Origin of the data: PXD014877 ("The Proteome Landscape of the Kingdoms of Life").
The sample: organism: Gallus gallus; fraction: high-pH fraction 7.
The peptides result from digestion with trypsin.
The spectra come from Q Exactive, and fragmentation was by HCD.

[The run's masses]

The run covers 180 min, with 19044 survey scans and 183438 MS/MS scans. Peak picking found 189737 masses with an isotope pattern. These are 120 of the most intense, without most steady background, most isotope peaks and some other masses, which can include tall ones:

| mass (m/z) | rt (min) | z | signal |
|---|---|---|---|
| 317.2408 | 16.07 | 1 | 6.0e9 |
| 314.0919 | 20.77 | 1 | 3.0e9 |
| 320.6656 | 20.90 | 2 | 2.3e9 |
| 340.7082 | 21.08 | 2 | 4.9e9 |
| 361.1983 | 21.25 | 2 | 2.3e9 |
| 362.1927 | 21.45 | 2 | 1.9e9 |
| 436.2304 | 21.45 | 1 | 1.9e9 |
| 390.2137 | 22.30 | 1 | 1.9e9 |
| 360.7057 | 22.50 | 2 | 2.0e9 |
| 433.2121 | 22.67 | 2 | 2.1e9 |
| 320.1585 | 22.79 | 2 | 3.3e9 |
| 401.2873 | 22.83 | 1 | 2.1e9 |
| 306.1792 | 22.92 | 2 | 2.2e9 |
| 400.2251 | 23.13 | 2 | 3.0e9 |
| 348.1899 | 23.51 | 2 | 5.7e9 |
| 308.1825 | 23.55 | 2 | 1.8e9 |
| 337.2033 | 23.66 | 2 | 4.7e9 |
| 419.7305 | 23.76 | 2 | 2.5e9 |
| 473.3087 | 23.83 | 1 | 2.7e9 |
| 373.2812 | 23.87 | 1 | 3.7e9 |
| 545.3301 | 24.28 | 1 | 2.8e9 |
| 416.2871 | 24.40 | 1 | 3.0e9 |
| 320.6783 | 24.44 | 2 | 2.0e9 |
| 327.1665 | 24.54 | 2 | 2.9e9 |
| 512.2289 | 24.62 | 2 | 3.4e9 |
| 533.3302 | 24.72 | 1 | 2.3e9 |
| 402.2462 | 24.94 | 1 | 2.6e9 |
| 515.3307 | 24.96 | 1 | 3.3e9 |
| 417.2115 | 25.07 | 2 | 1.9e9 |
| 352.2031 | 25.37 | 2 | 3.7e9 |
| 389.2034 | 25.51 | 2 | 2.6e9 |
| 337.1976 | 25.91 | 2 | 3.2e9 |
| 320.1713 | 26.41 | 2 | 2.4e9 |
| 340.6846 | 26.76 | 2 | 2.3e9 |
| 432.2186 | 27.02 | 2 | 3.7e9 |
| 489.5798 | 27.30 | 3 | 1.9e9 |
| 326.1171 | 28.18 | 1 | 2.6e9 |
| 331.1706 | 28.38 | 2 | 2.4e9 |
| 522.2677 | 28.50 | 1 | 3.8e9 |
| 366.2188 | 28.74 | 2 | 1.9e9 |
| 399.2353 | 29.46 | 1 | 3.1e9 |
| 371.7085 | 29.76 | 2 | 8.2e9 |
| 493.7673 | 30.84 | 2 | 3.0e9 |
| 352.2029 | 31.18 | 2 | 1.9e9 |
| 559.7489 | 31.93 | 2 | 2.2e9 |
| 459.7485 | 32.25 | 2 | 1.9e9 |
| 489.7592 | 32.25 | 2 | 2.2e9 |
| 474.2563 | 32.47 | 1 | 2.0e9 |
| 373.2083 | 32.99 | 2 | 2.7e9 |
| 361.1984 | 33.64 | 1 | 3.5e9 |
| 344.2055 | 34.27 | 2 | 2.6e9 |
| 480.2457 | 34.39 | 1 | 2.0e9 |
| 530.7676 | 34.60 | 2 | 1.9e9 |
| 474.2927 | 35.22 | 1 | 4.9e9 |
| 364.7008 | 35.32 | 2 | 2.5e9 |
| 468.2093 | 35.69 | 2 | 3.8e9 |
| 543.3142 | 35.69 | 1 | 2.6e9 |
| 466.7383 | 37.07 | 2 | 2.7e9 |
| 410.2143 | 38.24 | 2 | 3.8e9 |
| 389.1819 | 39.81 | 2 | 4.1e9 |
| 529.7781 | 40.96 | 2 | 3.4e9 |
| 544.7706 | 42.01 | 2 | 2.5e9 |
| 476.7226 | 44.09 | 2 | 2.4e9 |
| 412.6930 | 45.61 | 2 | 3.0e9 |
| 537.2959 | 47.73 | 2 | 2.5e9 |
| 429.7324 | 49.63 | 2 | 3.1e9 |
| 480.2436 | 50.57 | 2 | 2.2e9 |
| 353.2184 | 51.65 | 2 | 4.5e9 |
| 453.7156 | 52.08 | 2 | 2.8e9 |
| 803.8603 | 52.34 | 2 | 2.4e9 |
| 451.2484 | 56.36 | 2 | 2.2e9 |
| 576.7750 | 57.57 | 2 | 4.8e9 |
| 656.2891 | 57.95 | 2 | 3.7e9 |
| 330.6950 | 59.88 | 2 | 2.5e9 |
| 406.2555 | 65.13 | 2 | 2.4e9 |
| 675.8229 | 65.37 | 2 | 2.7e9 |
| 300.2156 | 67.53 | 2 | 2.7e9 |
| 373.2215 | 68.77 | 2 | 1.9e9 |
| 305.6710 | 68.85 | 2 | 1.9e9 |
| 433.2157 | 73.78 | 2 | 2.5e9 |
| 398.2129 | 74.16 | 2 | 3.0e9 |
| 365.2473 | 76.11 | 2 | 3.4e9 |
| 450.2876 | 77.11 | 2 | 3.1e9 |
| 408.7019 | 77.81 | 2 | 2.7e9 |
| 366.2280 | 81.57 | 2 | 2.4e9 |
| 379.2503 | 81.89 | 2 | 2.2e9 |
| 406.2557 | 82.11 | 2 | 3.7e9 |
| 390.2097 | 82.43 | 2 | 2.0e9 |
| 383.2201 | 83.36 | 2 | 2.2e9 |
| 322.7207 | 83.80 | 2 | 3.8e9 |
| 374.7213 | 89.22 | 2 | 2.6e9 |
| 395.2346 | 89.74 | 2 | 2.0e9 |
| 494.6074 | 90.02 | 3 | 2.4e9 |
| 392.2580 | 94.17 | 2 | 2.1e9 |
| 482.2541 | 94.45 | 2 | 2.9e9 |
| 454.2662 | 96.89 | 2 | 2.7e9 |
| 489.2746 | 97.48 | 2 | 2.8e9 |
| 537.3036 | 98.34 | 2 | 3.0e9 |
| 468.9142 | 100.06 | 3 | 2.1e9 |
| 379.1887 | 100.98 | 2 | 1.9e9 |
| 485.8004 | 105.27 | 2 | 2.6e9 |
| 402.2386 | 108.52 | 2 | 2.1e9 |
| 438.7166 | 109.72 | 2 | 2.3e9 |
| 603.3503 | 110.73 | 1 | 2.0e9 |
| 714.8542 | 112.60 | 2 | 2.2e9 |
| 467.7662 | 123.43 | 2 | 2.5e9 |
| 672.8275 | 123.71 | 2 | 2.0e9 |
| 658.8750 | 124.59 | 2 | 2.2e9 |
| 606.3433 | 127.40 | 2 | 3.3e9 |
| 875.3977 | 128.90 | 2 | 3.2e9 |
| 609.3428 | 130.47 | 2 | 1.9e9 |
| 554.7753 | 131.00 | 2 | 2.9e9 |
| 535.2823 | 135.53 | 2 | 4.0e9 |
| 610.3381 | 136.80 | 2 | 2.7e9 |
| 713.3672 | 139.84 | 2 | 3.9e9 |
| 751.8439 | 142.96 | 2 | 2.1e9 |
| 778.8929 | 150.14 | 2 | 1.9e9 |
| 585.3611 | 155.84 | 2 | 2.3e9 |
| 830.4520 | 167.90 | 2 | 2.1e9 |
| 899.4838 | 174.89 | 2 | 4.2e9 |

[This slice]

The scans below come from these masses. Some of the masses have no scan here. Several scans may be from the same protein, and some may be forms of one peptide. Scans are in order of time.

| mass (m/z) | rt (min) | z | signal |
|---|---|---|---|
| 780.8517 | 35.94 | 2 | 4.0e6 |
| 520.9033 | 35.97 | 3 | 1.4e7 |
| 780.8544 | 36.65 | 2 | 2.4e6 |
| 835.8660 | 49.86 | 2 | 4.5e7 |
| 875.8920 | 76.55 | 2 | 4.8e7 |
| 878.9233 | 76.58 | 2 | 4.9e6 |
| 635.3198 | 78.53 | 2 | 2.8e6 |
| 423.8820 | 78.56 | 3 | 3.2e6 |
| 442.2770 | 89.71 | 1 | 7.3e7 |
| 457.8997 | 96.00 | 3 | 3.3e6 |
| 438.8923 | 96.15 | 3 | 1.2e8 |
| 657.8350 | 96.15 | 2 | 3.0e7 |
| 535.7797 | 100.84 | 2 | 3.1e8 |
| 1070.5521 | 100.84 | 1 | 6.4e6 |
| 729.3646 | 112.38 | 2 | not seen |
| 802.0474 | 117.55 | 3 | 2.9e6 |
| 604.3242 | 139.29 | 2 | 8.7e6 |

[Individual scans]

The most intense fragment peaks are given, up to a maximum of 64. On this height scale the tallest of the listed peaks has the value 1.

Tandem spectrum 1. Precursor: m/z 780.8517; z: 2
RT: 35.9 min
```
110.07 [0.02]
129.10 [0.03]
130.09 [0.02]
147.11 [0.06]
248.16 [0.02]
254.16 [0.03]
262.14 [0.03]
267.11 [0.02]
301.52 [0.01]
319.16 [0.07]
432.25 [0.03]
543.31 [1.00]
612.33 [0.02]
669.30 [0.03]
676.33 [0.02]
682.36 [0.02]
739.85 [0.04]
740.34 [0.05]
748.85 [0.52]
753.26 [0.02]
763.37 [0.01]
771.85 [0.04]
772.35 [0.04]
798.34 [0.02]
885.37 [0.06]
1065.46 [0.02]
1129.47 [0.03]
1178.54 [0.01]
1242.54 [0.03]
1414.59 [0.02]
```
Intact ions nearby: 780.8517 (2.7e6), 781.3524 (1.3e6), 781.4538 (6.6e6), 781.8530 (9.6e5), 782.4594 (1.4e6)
Matches:
1. RPGNEDESPM(ox)IGDK (confident)
Protein: peptidylprolyl isomerase (FKBP5, A0A8V1AE18)
Peaks accounted for:
129.10 → y1-H2O+
130.09 → y1-NH3+
147.11 → y1+
254.16 → b2+
262.14 → y2+
319.16 → y3+
432.25 → y4+
612.33 → y6-CH4SO+
669.30 → b6+
676.33 → y6+
748.85 → precursor-CH4SO++
763.37 → y7+
771.85 → precursor-H2O++
772.35 → precursor-NH3++
798.34 → b7+
885.37 → b8+
1065.46 → b10-CH4SO+
1129.47 → b10+
1178.54 → b11-CH4SO+
1242.54 → b11+
1414.59 → b13+

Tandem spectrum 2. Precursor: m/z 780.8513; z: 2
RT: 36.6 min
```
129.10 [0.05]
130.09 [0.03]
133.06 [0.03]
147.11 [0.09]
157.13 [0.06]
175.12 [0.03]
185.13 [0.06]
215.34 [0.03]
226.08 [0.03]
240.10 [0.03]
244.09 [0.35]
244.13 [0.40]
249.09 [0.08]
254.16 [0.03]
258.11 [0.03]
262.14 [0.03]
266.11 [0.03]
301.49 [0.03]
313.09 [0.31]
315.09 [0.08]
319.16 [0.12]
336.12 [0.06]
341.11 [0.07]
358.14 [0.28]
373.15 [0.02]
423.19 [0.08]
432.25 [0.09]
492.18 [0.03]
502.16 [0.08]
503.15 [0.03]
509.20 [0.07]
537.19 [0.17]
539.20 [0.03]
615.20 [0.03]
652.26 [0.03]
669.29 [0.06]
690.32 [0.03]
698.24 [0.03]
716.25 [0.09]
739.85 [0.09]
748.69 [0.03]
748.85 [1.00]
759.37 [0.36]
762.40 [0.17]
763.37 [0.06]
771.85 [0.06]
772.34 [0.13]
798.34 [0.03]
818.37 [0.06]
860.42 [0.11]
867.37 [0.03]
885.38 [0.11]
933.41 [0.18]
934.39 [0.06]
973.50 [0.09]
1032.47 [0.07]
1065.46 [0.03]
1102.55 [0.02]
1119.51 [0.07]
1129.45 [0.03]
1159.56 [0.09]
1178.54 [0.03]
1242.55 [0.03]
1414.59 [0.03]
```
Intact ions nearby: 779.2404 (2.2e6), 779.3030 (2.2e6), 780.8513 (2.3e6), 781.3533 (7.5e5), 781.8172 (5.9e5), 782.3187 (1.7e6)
Same precursor as scan 1. The peaks in common include scan 1's b10+, b11+, b13+, y1+, y2+, y3+, y4+ and y7+.
Matches:
1. RPGNEDESPM(ox)IGDK (confident)
Protein: peptidylprolyl isomerase (FKBP5, A0A8V1AE18)
Peaks accounted for:
129.10 → y1-H2O+
130.09 → y1-NH3+
147.11 → y1+
244.13 → y2-H2O+
254.16 → b2+
262.14 → y2+
319.16 → y3+
432.25 → y4+
669.29 → b6+
748.85 → precursor-CH4SO++
763.37 → y7+
771.85 → precursor-H2O++
772.34 → precursor-NH3++
798.34 → b7+
867.37 → b8-H2O+
885.38 → b8+
1065.46 → b10-CH4SO+
1129.45 → b10+
1178.54 → b11-CH4SO+
1242.55 → b11+
1414.59 → b13+

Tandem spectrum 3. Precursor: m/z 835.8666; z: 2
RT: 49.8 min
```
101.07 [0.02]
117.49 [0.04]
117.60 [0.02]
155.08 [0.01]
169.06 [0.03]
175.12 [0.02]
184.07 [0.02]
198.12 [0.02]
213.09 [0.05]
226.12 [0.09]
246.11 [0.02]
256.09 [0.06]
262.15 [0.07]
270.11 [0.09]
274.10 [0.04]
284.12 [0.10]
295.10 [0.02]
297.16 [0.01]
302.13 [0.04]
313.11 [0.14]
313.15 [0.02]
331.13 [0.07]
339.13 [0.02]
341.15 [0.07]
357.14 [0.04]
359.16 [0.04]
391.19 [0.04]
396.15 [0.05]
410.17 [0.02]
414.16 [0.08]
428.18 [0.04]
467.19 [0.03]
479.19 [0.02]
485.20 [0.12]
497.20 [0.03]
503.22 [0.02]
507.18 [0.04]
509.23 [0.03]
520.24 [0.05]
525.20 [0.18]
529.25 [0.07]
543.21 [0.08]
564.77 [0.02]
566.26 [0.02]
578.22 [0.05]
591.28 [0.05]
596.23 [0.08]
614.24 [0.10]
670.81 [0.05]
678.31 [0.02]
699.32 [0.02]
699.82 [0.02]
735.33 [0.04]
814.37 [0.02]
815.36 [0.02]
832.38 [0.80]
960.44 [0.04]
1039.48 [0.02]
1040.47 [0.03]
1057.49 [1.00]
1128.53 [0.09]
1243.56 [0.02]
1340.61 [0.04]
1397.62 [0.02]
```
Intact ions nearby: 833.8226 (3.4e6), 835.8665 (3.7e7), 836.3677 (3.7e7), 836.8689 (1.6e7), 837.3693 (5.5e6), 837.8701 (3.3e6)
Matches:
1. (ac)-SGSGPDAPQPGSAEESR (confident)
Protein: 5'-nucleotidase, cytosolic IB (NT5C1B, F1NV37)
Peaks accounted for:
101.07 → Imm-Q
155.08 → internal GP
169.06 → b2-H2O+
175.12 → y1+
198.12 → internal PQ-CO
213.09 → internal PD
226.12 → internal PQ
246.11 → a3+
256.09 → b3-H2O+
262.15 → y2+
270.11 → internal GPD
274.10 → b3+
284.12 → internal PDA
297.16 → internal APQ
313.11 → b4-H2O+
313.15 → internal PGSA
331.13 → b4+
341.15 → internal GPDA
357.14 → internal SGPD
391.19 → y3+
410.17 → b5-H2O+
428.18 → b5+
503.22 → y4-NH3+
509.23 → internal PDAPQ
520.24 → y4+
525.20 → b6-H2O+
529.25 → y10++
543.21 → b6+
564.77 → y11++
591.28 → y5+
596.23 → b7-H2O+
614.24 → b7+
670.81 → y13++
678.31 → y6+
699.32 → y14++
699.82 → y14++ iso1
735.33 → y7+
814.37 → y8-H2O+
815.36 → y8-NH3+
832.38 → y8+
960.44 → y9+
1039.48 → y10-H2O+
1040.47 → y10-NH3+
1057.49 → y10+
1128.53 → y11+
1243.56 → y12+
1340.61 → y13+
1397.62 → y14+

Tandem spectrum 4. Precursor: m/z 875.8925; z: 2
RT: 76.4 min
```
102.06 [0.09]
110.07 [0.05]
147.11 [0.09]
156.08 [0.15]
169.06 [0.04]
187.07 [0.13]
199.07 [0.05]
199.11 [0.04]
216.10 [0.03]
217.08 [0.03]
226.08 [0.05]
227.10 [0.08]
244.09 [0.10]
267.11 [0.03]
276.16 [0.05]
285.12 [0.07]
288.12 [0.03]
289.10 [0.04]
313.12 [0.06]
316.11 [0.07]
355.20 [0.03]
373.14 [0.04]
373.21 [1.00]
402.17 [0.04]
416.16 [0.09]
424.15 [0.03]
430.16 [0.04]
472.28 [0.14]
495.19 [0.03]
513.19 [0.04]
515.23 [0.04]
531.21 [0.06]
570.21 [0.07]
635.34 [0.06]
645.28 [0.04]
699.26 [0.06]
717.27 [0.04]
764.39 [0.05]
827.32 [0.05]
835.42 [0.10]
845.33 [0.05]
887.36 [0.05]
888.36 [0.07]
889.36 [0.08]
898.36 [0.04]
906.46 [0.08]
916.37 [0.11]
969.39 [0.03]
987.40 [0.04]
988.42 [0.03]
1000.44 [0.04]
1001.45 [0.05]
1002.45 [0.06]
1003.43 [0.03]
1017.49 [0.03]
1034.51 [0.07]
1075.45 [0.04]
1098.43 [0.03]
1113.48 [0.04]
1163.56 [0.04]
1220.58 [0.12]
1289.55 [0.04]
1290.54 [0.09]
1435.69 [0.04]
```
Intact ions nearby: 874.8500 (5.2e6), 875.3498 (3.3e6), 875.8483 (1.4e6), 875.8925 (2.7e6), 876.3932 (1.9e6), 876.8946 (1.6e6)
Matches:
1. (ac)-SGEGGTGEQAAEYVPEK (confident)
Protein: Cleavage stimulation factor subunit 3 (CSTF3, Q5F4A0)
Peaks accounted for:
102.06 → a1+
147.11 → y1+
169.06 → b2-H2O+
187.07 → b2+
199.11 → internal PE-CO
216.10 → internal GGT
226.08 → internal GEG-H2O
227.10 → internal PE
244.09 → internal GEG
276.16 → y2+
288.12 → a3+
316.11 → b3+
355.20 → y3-H2O+
373.14 → b4+
373.21 → y3+
430.16 → b5+
472.28 → y4+
513.19 → b6-H2O+
531.21 → b6+
570.21 → b7-H2O+
635.34 → y5+
699.26 → b8-H2O+
717.27 → b8+
764.39 → y6+
827.32 → b9-H2O+
835.42 → y7+
845.33 → b9+
898.36 → b10-H2O+
906.46 → y8+
916.37 → b10+
969.39 → b11-H2O+
987.40 → b11+
1017.49 → y9-NH3+
1034.51 → y9+
1098.43 → b12-H2O+
1163.56 → y10+
1220.58 → y11+

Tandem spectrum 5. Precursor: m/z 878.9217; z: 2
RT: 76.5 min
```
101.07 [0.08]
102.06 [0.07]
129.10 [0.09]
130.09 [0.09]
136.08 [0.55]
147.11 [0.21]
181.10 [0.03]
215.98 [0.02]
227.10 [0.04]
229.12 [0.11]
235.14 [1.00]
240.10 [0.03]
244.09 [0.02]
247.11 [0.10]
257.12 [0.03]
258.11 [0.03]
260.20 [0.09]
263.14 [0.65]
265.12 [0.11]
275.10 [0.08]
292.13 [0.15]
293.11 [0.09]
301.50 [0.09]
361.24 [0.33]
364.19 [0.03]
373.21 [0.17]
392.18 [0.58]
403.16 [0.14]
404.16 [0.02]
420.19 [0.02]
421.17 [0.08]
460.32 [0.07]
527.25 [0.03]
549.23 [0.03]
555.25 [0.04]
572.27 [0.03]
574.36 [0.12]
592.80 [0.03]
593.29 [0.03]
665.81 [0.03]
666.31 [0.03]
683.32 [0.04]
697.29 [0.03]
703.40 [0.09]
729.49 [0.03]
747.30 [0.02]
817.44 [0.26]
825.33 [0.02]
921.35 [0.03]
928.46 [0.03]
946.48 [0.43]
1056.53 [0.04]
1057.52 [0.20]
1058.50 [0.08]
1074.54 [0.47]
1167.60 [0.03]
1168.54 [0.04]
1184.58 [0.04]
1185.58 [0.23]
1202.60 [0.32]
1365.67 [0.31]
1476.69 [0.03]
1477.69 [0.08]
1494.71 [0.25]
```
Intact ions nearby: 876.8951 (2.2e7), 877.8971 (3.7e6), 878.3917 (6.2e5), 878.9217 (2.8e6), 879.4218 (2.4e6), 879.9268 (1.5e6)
Matches:
1. YVEYQQENENVTLK (confident)
Protein: 5'-nucleotidase, cytosolic IB (NT5C1B, F1NV37)
Peaks accounted for:
101.07 → Imm-Q
102.06 → Imm-E
129.10 → y1-H2O+
130.09 → y1-NH3+
136.08 → Imm-Y
147.11 → y1+
229.12 → internal VE
235.14 → a2+
240.10 → internal QE-H2O
244.09 → internal EN
257.12 → internal QQ
258.11 → internal QE
260.20 → y2+
263.14 → b2+
265.12 → internal EY-CO
275.10 → internal EY-H2O
292.13 → internal YQ
293.11 → internal EY
361.24 → y3+
364.19 → a3+
392.18 → b3+
403.16 → internal EYQ-H2O
420.19 → internal YQQ
421.17 → internal EYQ
460.32 → y4+
527.25 → a4+
549.23 → internal EYQQ
555.25 → b4+
574.36 → y5+
592.80 → y10-H2O++
593.29 → y10-NH3++
703.40 → y6+
817.44 → y7+
946.48 → y8+
1056.53 → y9-H2O+
1057.52 → y9-NH3+
1074.54 → y9+
1185.58 → y10-NH3+
1202.60 → y10+
1365.67 → y11+
1476.69 → y12-H2O+
1477.69 → y12-NH3+
1494.71 → y12+

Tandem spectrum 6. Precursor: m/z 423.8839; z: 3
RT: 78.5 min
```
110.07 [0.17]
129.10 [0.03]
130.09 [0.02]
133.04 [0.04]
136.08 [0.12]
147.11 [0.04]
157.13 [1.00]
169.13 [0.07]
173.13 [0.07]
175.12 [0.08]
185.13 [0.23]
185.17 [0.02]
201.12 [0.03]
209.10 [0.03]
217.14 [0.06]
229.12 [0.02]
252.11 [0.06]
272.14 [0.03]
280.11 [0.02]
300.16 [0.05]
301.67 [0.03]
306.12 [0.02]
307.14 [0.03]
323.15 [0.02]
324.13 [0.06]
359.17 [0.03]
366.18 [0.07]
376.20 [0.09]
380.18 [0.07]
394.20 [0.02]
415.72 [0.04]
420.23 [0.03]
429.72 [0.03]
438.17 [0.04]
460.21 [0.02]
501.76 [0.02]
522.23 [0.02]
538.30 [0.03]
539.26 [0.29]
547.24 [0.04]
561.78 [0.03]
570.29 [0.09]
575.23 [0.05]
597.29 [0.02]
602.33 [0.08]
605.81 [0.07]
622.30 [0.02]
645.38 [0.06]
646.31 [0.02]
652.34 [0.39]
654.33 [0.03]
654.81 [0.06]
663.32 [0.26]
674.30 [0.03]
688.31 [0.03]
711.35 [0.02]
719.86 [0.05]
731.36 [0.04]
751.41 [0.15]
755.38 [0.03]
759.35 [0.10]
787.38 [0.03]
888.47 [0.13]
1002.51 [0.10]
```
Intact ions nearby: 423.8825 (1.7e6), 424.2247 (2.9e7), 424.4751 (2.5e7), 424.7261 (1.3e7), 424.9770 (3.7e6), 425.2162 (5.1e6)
Matches: unidentified

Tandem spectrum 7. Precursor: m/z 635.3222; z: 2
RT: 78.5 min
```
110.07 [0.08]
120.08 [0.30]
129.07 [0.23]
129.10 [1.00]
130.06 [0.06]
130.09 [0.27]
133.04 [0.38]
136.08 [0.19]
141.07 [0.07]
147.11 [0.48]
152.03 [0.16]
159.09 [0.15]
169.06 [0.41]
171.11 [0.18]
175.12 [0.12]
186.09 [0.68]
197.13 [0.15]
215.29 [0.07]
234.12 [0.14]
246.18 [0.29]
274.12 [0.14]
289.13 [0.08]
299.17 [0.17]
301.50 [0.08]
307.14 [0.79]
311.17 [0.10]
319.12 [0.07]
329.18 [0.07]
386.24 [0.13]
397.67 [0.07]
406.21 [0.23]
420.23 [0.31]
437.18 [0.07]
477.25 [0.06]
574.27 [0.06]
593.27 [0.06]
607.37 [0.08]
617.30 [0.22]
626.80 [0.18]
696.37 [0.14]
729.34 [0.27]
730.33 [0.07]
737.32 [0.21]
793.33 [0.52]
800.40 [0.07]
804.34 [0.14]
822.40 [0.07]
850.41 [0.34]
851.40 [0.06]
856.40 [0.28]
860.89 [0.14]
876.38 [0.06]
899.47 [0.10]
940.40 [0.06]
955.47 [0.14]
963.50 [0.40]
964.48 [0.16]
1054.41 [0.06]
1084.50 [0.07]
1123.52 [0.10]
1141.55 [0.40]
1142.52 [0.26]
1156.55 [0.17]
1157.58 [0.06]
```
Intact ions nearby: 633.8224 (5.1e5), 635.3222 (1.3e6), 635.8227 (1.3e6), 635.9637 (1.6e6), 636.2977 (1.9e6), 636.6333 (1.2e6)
Matches:
1. KGEVC(cam)YLLC(cam)K (confident)
Protein: peptidylprolyl isomerase (FKBP5, A0A8V1AE18)
Peaks accounted for:
129.10 → y1-H2O+
130.09 → y1-NH3+
133.04 → Imm-C(cam)
136.08 → Imm-Y
147.11 → y1+
289.13 → y2-H2O+
307.14 → y2+
420.23 → y3+
437.18 → internal C(cam)YL
574.27 → b5+
626.80 → precursor-NH3++
696.37 → y5+
737.32 → b6+
850.41 → b7+
856.40 → y6+
955.47 → y7+
963.50 → b8+
1084.50 → y8+
1123.52 → b9+
1141.55 → y9+

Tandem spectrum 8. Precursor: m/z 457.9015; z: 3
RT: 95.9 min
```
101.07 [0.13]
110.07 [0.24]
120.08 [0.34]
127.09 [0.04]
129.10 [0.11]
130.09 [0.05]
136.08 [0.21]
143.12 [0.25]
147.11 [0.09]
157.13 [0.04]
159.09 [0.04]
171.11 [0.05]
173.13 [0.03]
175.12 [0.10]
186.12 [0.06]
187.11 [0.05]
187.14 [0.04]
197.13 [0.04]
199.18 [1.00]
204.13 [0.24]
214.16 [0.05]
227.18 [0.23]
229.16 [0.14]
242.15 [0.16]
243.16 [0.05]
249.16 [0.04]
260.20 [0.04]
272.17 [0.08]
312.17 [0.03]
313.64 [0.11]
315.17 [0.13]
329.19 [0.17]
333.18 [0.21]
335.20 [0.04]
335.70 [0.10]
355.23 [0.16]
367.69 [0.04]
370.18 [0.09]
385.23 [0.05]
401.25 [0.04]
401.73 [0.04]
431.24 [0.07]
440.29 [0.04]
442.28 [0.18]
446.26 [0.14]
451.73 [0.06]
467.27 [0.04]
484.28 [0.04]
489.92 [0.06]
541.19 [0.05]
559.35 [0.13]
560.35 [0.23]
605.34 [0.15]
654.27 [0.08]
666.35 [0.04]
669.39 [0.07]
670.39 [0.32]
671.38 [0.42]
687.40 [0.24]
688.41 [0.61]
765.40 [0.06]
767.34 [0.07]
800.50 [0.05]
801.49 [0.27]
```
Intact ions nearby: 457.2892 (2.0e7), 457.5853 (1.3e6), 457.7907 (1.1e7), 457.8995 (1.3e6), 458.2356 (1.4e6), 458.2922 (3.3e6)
Matches:
1. GEH(cam)C(cam)ILYLGPR (possible)
2. GE(cam)HC(cam)ILYLGPR (unlikely)
3. (cam)-GEHC(cam)ILYLGPR (unlikely)
Protein: peptidylprolyl isomerase (FKBP5, A0A8V1AE18), if the peptide is right
Fragments explained for the leading candidate:
110.07 → Imm-H
136.08 → Imm-Y
175.12 → y1+
272.17 → y2+
312.17 → y3-NH3+
329.19 → y3+
442.28 → y4+
541.19 → b4+
605.34 → y5+
654.27 → b5+
767.34 → b6+

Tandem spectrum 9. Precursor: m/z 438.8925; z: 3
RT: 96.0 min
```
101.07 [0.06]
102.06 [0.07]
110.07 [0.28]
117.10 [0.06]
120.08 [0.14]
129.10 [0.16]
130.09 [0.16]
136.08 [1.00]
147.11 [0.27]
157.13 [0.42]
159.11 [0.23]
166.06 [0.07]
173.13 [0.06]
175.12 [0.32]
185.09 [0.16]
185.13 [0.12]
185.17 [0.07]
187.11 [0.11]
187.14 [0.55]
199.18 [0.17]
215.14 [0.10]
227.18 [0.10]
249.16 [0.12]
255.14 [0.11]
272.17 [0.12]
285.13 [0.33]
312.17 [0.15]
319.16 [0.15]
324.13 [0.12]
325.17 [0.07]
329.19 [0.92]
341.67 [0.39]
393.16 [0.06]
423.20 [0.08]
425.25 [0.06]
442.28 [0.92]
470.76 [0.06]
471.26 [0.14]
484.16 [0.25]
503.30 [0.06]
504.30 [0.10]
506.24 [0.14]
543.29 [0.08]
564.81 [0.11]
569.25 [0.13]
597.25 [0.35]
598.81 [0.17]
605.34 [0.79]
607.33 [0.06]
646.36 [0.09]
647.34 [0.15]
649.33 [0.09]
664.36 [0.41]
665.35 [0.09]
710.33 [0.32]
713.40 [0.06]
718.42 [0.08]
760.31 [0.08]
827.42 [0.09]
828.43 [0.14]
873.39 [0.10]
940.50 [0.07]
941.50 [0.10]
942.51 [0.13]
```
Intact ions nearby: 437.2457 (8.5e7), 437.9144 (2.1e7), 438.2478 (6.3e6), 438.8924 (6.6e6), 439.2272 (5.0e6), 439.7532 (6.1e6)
Matches:
1. GEHC(cam)ILYLGPR (confident)
Protein: peptidylprolyl isomerase (FKBP5, A0A8V1AE18)
Peaks accounted for:
102.06 → Imm-E
110.07 → Imm-H
136.08 → Imm-Y
175.12 → y1+
199.18 → internal IL-CO
227.18 → internal IL
255.14 → y2-NH3+
272.17 → y2+
312.17 → y3-NH3+
324.13 → b3+
329.19 → y3+
425.25 → y4-NH3+
442.28 → y4+
484.16 → b4+
564.81 → y9++
569.25 → a5+
597.25 → b5+
605.34 → y5+
710.33 → b6+
718.42 → y6+
873.39 → b7+

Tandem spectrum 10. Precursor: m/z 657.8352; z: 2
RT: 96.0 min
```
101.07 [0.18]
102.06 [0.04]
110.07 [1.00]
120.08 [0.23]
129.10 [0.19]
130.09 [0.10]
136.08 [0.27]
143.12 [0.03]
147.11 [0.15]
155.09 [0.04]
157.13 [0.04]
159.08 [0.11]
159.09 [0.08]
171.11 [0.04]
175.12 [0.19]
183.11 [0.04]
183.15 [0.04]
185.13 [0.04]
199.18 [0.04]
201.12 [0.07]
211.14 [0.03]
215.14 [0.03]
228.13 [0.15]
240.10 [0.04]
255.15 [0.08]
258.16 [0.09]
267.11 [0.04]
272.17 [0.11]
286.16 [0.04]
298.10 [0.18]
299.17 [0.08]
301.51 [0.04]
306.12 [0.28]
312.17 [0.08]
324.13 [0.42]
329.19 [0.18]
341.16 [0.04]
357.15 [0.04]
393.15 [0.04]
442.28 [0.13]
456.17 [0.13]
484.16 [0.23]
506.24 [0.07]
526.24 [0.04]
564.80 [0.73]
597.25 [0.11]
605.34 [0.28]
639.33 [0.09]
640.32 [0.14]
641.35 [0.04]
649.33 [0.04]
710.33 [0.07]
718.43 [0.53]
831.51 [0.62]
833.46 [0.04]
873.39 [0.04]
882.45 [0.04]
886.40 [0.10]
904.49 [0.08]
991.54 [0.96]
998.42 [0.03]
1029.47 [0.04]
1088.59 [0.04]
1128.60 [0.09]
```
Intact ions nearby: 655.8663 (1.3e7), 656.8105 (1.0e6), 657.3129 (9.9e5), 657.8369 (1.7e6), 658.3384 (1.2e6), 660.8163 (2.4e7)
Same neutral mass as scan 9, in a different charge state and at about the same time. Recurring here: scan 9's b7+, y1+, y2+, y3+, y4+, y5+, y6+ and y9++.
Matches:
1. GEHC(cam)ILYLGPR (confident)
Protein: peptidylprolyl isomerase (FKBP5, A0A8V1AE18)
Peaks accounted for:
102.06 → Imm-E
110.07 → Imm-H
136.08 → Imm-Y
143.12 → internal LG-CO
159.08 → a2+
171.11 → internal LG
175.12 → y1+
255.15 → y2-NH3+
267.11 → internal EH
272.17 → y2+
298.10 → internal HC(cam)
306.12 → b3-H2O+
312.17 → y3-NH3+
324.13 → b3+
329.19 → y3+
442.28 → y4+
456.17 → a4+
484.16 → b4+
564.80 → y9++
597.25 → b5+
605.34 → y5+
710.33 → b6+
718.43 → y6+
831.51 → y7+
873.39 → b7+
991.54 → y8+
1128.60 → y9+

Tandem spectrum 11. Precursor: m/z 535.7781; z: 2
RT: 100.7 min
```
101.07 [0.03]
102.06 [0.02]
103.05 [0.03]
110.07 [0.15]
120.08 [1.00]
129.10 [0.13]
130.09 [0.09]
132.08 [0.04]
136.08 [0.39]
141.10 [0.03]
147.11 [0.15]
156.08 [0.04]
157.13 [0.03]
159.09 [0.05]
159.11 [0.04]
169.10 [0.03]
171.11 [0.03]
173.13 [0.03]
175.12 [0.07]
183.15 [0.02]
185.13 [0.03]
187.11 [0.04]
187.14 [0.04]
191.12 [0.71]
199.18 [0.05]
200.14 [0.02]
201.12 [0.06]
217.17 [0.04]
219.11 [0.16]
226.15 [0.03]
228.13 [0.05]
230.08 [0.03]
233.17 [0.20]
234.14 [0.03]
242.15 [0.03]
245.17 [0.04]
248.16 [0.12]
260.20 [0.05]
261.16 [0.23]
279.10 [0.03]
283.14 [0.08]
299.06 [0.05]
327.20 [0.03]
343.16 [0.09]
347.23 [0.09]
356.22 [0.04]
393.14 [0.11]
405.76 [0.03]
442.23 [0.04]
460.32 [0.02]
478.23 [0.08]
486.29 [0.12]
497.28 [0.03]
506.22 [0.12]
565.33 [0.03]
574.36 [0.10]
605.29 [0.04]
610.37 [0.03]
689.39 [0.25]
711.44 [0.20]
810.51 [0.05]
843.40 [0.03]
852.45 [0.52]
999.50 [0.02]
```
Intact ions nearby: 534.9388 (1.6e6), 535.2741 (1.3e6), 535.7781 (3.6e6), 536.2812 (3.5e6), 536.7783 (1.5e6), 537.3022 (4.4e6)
Matches:
1. AFYDNLVTK (confident)
Protein: 5'-nucleotidase, cytosolic IB (NT5C1B, F1NV37)
Peaks accounted for:
120.08 → Imm-F
129.10 → y1-H2O+
130.09 → y1-NH3+
136.08 → Imm-Y
147.11 → y1+
173.13 → internal VT-CO
191.12 → a2+
200.14 → internal NL-CO
201.12 → internal VT
219.11 → b2+
228.13 → internal NL
230.08 → internal DN
248.16 → y2+
279.10 → internal YD
327.20 → internal NLV
343.16 → internal DNL
347.23 → y3+
393.14 → internal YDN
442.23 → internal DNLV
460.32 → y4+
506.22 → internal YDNL
574.36 → y5+
689.39 → y6+
852.45 → y7+

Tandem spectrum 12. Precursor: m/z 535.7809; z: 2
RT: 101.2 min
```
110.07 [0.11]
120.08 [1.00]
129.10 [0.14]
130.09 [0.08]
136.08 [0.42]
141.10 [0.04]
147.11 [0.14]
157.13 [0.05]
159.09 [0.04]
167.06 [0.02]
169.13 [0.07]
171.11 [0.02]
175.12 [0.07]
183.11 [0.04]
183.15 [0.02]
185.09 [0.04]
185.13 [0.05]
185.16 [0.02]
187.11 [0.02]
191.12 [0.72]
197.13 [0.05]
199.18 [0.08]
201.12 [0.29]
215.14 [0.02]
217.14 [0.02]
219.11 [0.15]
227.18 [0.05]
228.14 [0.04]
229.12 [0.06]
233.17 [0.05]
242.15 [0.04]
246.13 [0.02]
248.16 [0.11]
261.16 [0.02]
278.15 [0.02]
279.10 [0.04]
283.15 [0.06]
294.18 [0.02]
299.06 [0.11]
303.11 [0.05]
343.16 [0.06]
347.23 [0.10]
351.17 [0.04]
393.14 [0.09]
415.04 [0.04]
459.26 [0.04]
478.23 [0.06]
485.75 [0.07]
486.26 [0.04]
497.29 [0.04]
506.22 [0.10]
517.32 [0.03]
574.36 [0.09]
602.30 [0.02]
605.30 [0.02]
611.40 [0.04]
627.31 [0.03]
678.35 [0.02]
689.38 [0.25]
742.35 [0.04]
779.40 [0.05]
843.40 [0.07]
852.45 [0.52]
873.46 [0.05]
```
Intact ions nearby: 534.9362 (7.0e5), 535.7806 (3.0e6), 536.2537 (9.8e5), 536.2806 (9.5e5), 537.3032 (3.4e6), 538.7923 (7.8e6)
Same precursor as scan 11. The peaks in common include scan 11's b2+, y1+, y2+, y3+, y5+, y6+ and y7+.
Matches:
1. AFYDNLVTK (confident)
Protein: 5'-nucleotidase, cytosolic IB (NT5C1B, F1NV37)
Peaks accounted for:
120.08 → Imm-F
129.10 → y1-H2O+
130.09 → y1-NH3+
136.08 → Imm-Y
147.11 → y1+
183.11 → internal VT-H2O
191.12 → a2+
201.12 → internal VT
219.11 → b2+
228.14 → internal NL
248.16 → y2+
279.10 → internal YD
343.16 → internal DNL
347.23 → y3+
393.14 → internal YDN
506.22 → internal YDNL
574.36 → y5+
689.38 → y6+
852.45 → y7+

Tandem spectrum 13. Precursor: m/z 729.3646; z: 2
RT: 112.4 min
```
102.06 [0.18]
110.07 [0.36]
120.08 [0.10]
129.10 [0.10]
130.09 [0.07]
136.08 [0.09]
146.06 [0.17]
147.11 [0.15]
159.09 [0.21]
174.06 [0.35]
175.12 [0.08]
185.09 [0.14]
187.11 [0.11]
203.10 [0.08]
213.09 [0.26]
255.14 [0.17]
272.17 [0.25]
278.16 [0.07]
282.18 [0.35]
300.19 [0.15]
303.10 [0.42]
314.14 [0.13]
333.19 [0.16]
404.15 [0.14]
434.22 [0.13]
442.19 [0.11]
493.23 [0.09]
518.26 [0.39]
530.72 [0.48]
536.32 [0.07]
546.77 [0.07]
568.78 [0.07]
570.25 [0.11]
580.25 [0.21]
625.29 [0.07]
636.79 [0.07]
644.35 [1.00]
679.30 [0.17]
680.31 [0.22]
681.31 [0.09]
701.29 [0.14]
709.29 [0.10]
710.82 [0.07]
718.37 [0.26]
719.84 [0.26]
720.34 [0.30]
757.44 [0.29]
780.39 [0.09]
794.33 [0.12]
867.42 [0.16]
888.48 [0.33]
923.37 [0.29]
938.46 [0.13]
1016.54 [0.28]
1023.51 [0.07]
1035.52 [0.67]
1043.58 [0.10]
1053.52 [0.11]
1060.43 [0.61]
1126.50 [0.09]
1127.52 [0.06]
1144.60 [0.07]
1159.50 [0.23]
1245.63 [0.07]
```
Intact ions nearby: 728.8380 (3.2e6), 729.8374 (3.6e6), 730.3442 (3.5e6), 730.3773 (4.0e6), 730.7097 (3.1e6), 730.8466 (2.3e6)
Matches:
1. PDTQQMIPFQPR (confident)
Protein: Cleavage stimulation factor subunit 3 (CSTF3, Q5F4A0)
Peaks accounted for:
120.08 → Imm-F
175.12 → y1+
185.09 → a2+
213.09 → b2+
255.14 → y2-NH3+
272.17 → y2+
314.14 → b3+
442.19 → b4+
570.25 → b5+
644.35 → y5+
701.29 → b6+
757.44 → y6+
888.48 → y7+
1016.54 → y8+
1144.60 → y9+
1245.63 → y10+

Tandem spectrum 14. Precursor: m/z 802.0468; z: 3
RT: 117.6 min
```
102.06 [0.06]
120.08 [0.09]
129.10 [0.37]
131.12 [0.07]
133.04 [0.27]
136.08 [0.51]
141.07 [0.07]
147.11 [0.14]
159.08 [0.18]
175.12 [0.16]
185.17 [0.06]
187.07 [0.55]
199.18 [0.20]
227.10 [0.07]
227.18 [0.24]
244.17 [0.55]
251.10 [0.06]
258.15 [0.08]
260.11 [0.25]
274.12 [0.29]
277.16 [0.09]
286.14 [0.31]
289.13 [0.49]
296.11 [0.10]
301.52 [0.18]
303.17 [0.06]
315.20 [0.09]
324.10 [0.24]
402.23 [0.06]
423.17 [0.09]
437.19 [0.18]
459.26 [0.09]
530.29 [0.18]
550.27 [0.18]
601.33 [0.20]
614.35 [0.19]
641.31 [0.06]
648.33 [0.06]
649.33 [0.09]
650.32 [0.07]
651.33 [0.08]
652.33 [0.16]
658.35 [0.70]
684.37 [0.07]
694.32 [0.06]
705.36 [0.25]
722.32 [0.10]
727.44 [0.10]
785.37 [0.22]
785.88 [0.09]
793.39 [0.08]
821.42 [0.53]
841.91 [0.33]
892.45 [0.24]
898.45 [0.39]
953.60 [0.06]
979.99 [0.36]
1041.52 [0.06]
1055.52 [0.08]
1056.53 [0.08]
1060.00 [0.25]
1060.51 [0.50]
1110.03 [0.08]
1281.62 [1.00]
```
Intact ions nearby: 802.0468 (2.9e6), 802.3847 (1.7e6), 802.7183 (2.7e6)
Matches:
1. GEVC(cam)YLLC(cam)KPEYAYGAAGSAPK (confident)
Protein: peptidylprolyl isomerase (FKBP5, A0A8V1AE18)
Peaks accounted for:
102.06 → Imm-E
129.10 → y1-H2O+
133.04 → Imm-C(cam)
136.08 → Imm-Y
147.11 → y1+
159.08 → a2+
187.07 → b2+
199.18 → internal LL-CO
227.10 → internal PE
227.18 → internal LL
244.17 → y2+
258.15 → a3+
260.11 → internal VC(cam)
274.12 → internal LC(cam)
277.16 → internal YL
286.14 → b3+
289.13 → internal C(cam)K
296.11 → internal C(cam)Y-CO
315.20 → y3+
324.10 → internal C(cam)Y
402.23 → y4+
423.17 → internal VC(cam)Y
437.19 → internal C(cam)YL
459.26 → y5+
530.29 → y6+
550.27 → internal C(cam)YLL
601.33 → y7+
641.31 → y13++
658.35 → y8+
694.32 → a6+
705.36 → y14++
722.32 → b6+
785.37 → y15++
821.42 → y9+
841.91 → y16++
892.45 → y10+
898.45 → y17++
979.99 → y18++
1055.52 → y11+
1056.53 → y11+ iso1
1060.00 → y19++
1060.51 → y19++ iso1
1281.62 → y13+

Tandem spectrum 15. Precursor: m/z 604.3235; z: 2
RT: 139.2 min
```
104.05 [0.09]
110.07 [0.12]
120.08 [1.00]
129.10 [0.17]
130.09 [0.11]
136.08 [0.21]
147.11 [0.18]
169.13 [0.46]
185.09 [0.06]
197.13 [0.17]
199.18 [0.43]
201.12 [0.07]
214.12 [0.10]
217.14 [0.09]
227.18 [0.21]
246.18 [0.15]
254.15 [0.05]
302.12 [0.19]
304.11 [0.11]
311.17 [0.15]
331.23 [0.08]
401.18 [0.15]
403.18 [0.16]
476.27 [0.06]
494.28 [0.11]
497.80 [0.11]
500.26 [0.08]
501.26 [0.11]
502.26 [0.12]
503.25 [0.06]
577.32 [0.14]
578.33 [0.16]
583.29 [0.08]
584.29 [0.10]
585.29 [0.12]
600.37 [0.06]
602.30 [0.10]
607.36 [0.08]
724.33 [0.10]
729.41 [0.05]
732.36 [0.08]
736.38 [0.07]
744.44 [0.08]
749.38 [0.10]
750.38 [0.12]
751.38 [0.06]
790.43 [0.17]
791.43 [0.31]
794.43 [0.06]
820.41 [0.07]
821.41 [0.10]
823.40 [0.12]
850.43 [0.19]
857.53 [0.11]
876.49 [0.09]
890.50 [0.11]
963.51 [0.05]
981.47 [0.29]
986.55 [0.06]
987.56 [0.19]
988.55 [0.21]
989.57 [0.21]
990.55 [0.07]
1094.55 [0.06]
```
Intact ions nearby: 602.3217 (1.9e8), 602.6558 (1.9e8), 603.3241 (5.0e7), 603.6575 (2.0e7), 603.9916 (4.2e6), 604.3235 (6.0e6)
Matches:
1. LLMNEFELAK (confident)
Protein: peptidylprolyl isomerase (FKBP5, A0A8V1AE18)
Peaks accounted for:
104.05 → Imm-M
120.08 → Imm-F
129.10 → y1-H2O+
130.09 → y1-NH3+
147.11 → y1+
199.18 → a2+
201.12 → y2-NH3+
227.18 → b2+
331.23 → y3+
583.29 → b5-H2O+
736.38 → y6+
850.43 → y7+
981.47 → y8+
1094.55 → y9+

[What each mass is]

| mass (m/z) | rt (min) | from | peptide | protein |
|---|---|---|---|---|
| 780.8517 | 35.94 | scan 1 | RPGNEDESPM(ox)IGDK | FKBP5 |
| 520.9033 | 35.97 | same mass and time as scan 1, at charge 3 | RPGNEDESPM(ox)IGDK | FKBP5 |
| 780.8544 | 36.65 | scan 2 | RPGNEDESPM(ox)IGDK | FKBP5 |
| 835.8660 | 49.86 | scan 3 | (ac)-SGSGPDAPQPGSAEESR | NT5C1B |
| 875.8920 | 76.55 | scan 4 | (ac)-SGEGGTGEQAAEYVPEK | CSTF3 |
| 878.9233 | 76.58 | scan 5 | YVEYQQENENVTLK | NT5C1B |
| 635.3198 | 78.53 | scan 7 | KGEVC(cam)YLLC(cam)K | FKBP5 |
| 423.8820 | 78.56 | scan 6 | unlabelled | - |
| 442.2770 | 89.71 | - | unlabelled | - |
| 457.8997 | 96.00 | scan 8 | GEH(cam)C(cam)ILYLGPR (uncertain) | FKBP5, if the peptide is right |
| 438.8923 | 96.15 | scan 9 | GEHC(cam)ILYLGPR | FKBP5 |
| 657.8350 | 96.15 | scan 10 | GEHC(cam)ILYLGPR | FKBP5 |
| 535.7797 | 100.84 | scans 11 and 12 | AFYDNLVTK | NT5C1B |
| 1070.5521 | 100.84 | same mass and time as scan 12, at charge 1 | AFYDNLVTK | NT5C1B |
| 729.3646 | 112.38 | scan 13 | PDTQQMIPFQPR | CSTF3 |
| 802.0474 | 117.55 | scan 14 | GEVC(cam)YLLC(cam)KPEYAYGAAGSAPK | FKBP5 |
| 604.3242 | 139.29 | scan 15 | LLMNEFELAK | FKBP5 |

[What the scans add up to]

- Scans 1, 2, 7, 9, 10, 14 and 15: 5 peptides of peptidylprolyl isomerase (FKBP5, A0A8V1AE18). These scans cover residues 80-93, 140-162, 253-263 and 403-412 of its 490 residues. Scan 8 may belong here too.
- Scans 3, 5, 11 and 12: 3 peptides of 5'-nucleotidase, cytosolic IB (NT5C1B, F1NV37). These scans cover residues 2-18, 31-39 and 77-90 of its 357 residues.
- Scans 4 and 13: 2 peptides of Cleavage stimulation factor subunit 3 (CSTF3, Q5F4A0). These scans cover residues 2-18 and 585-596 of its 718 residues.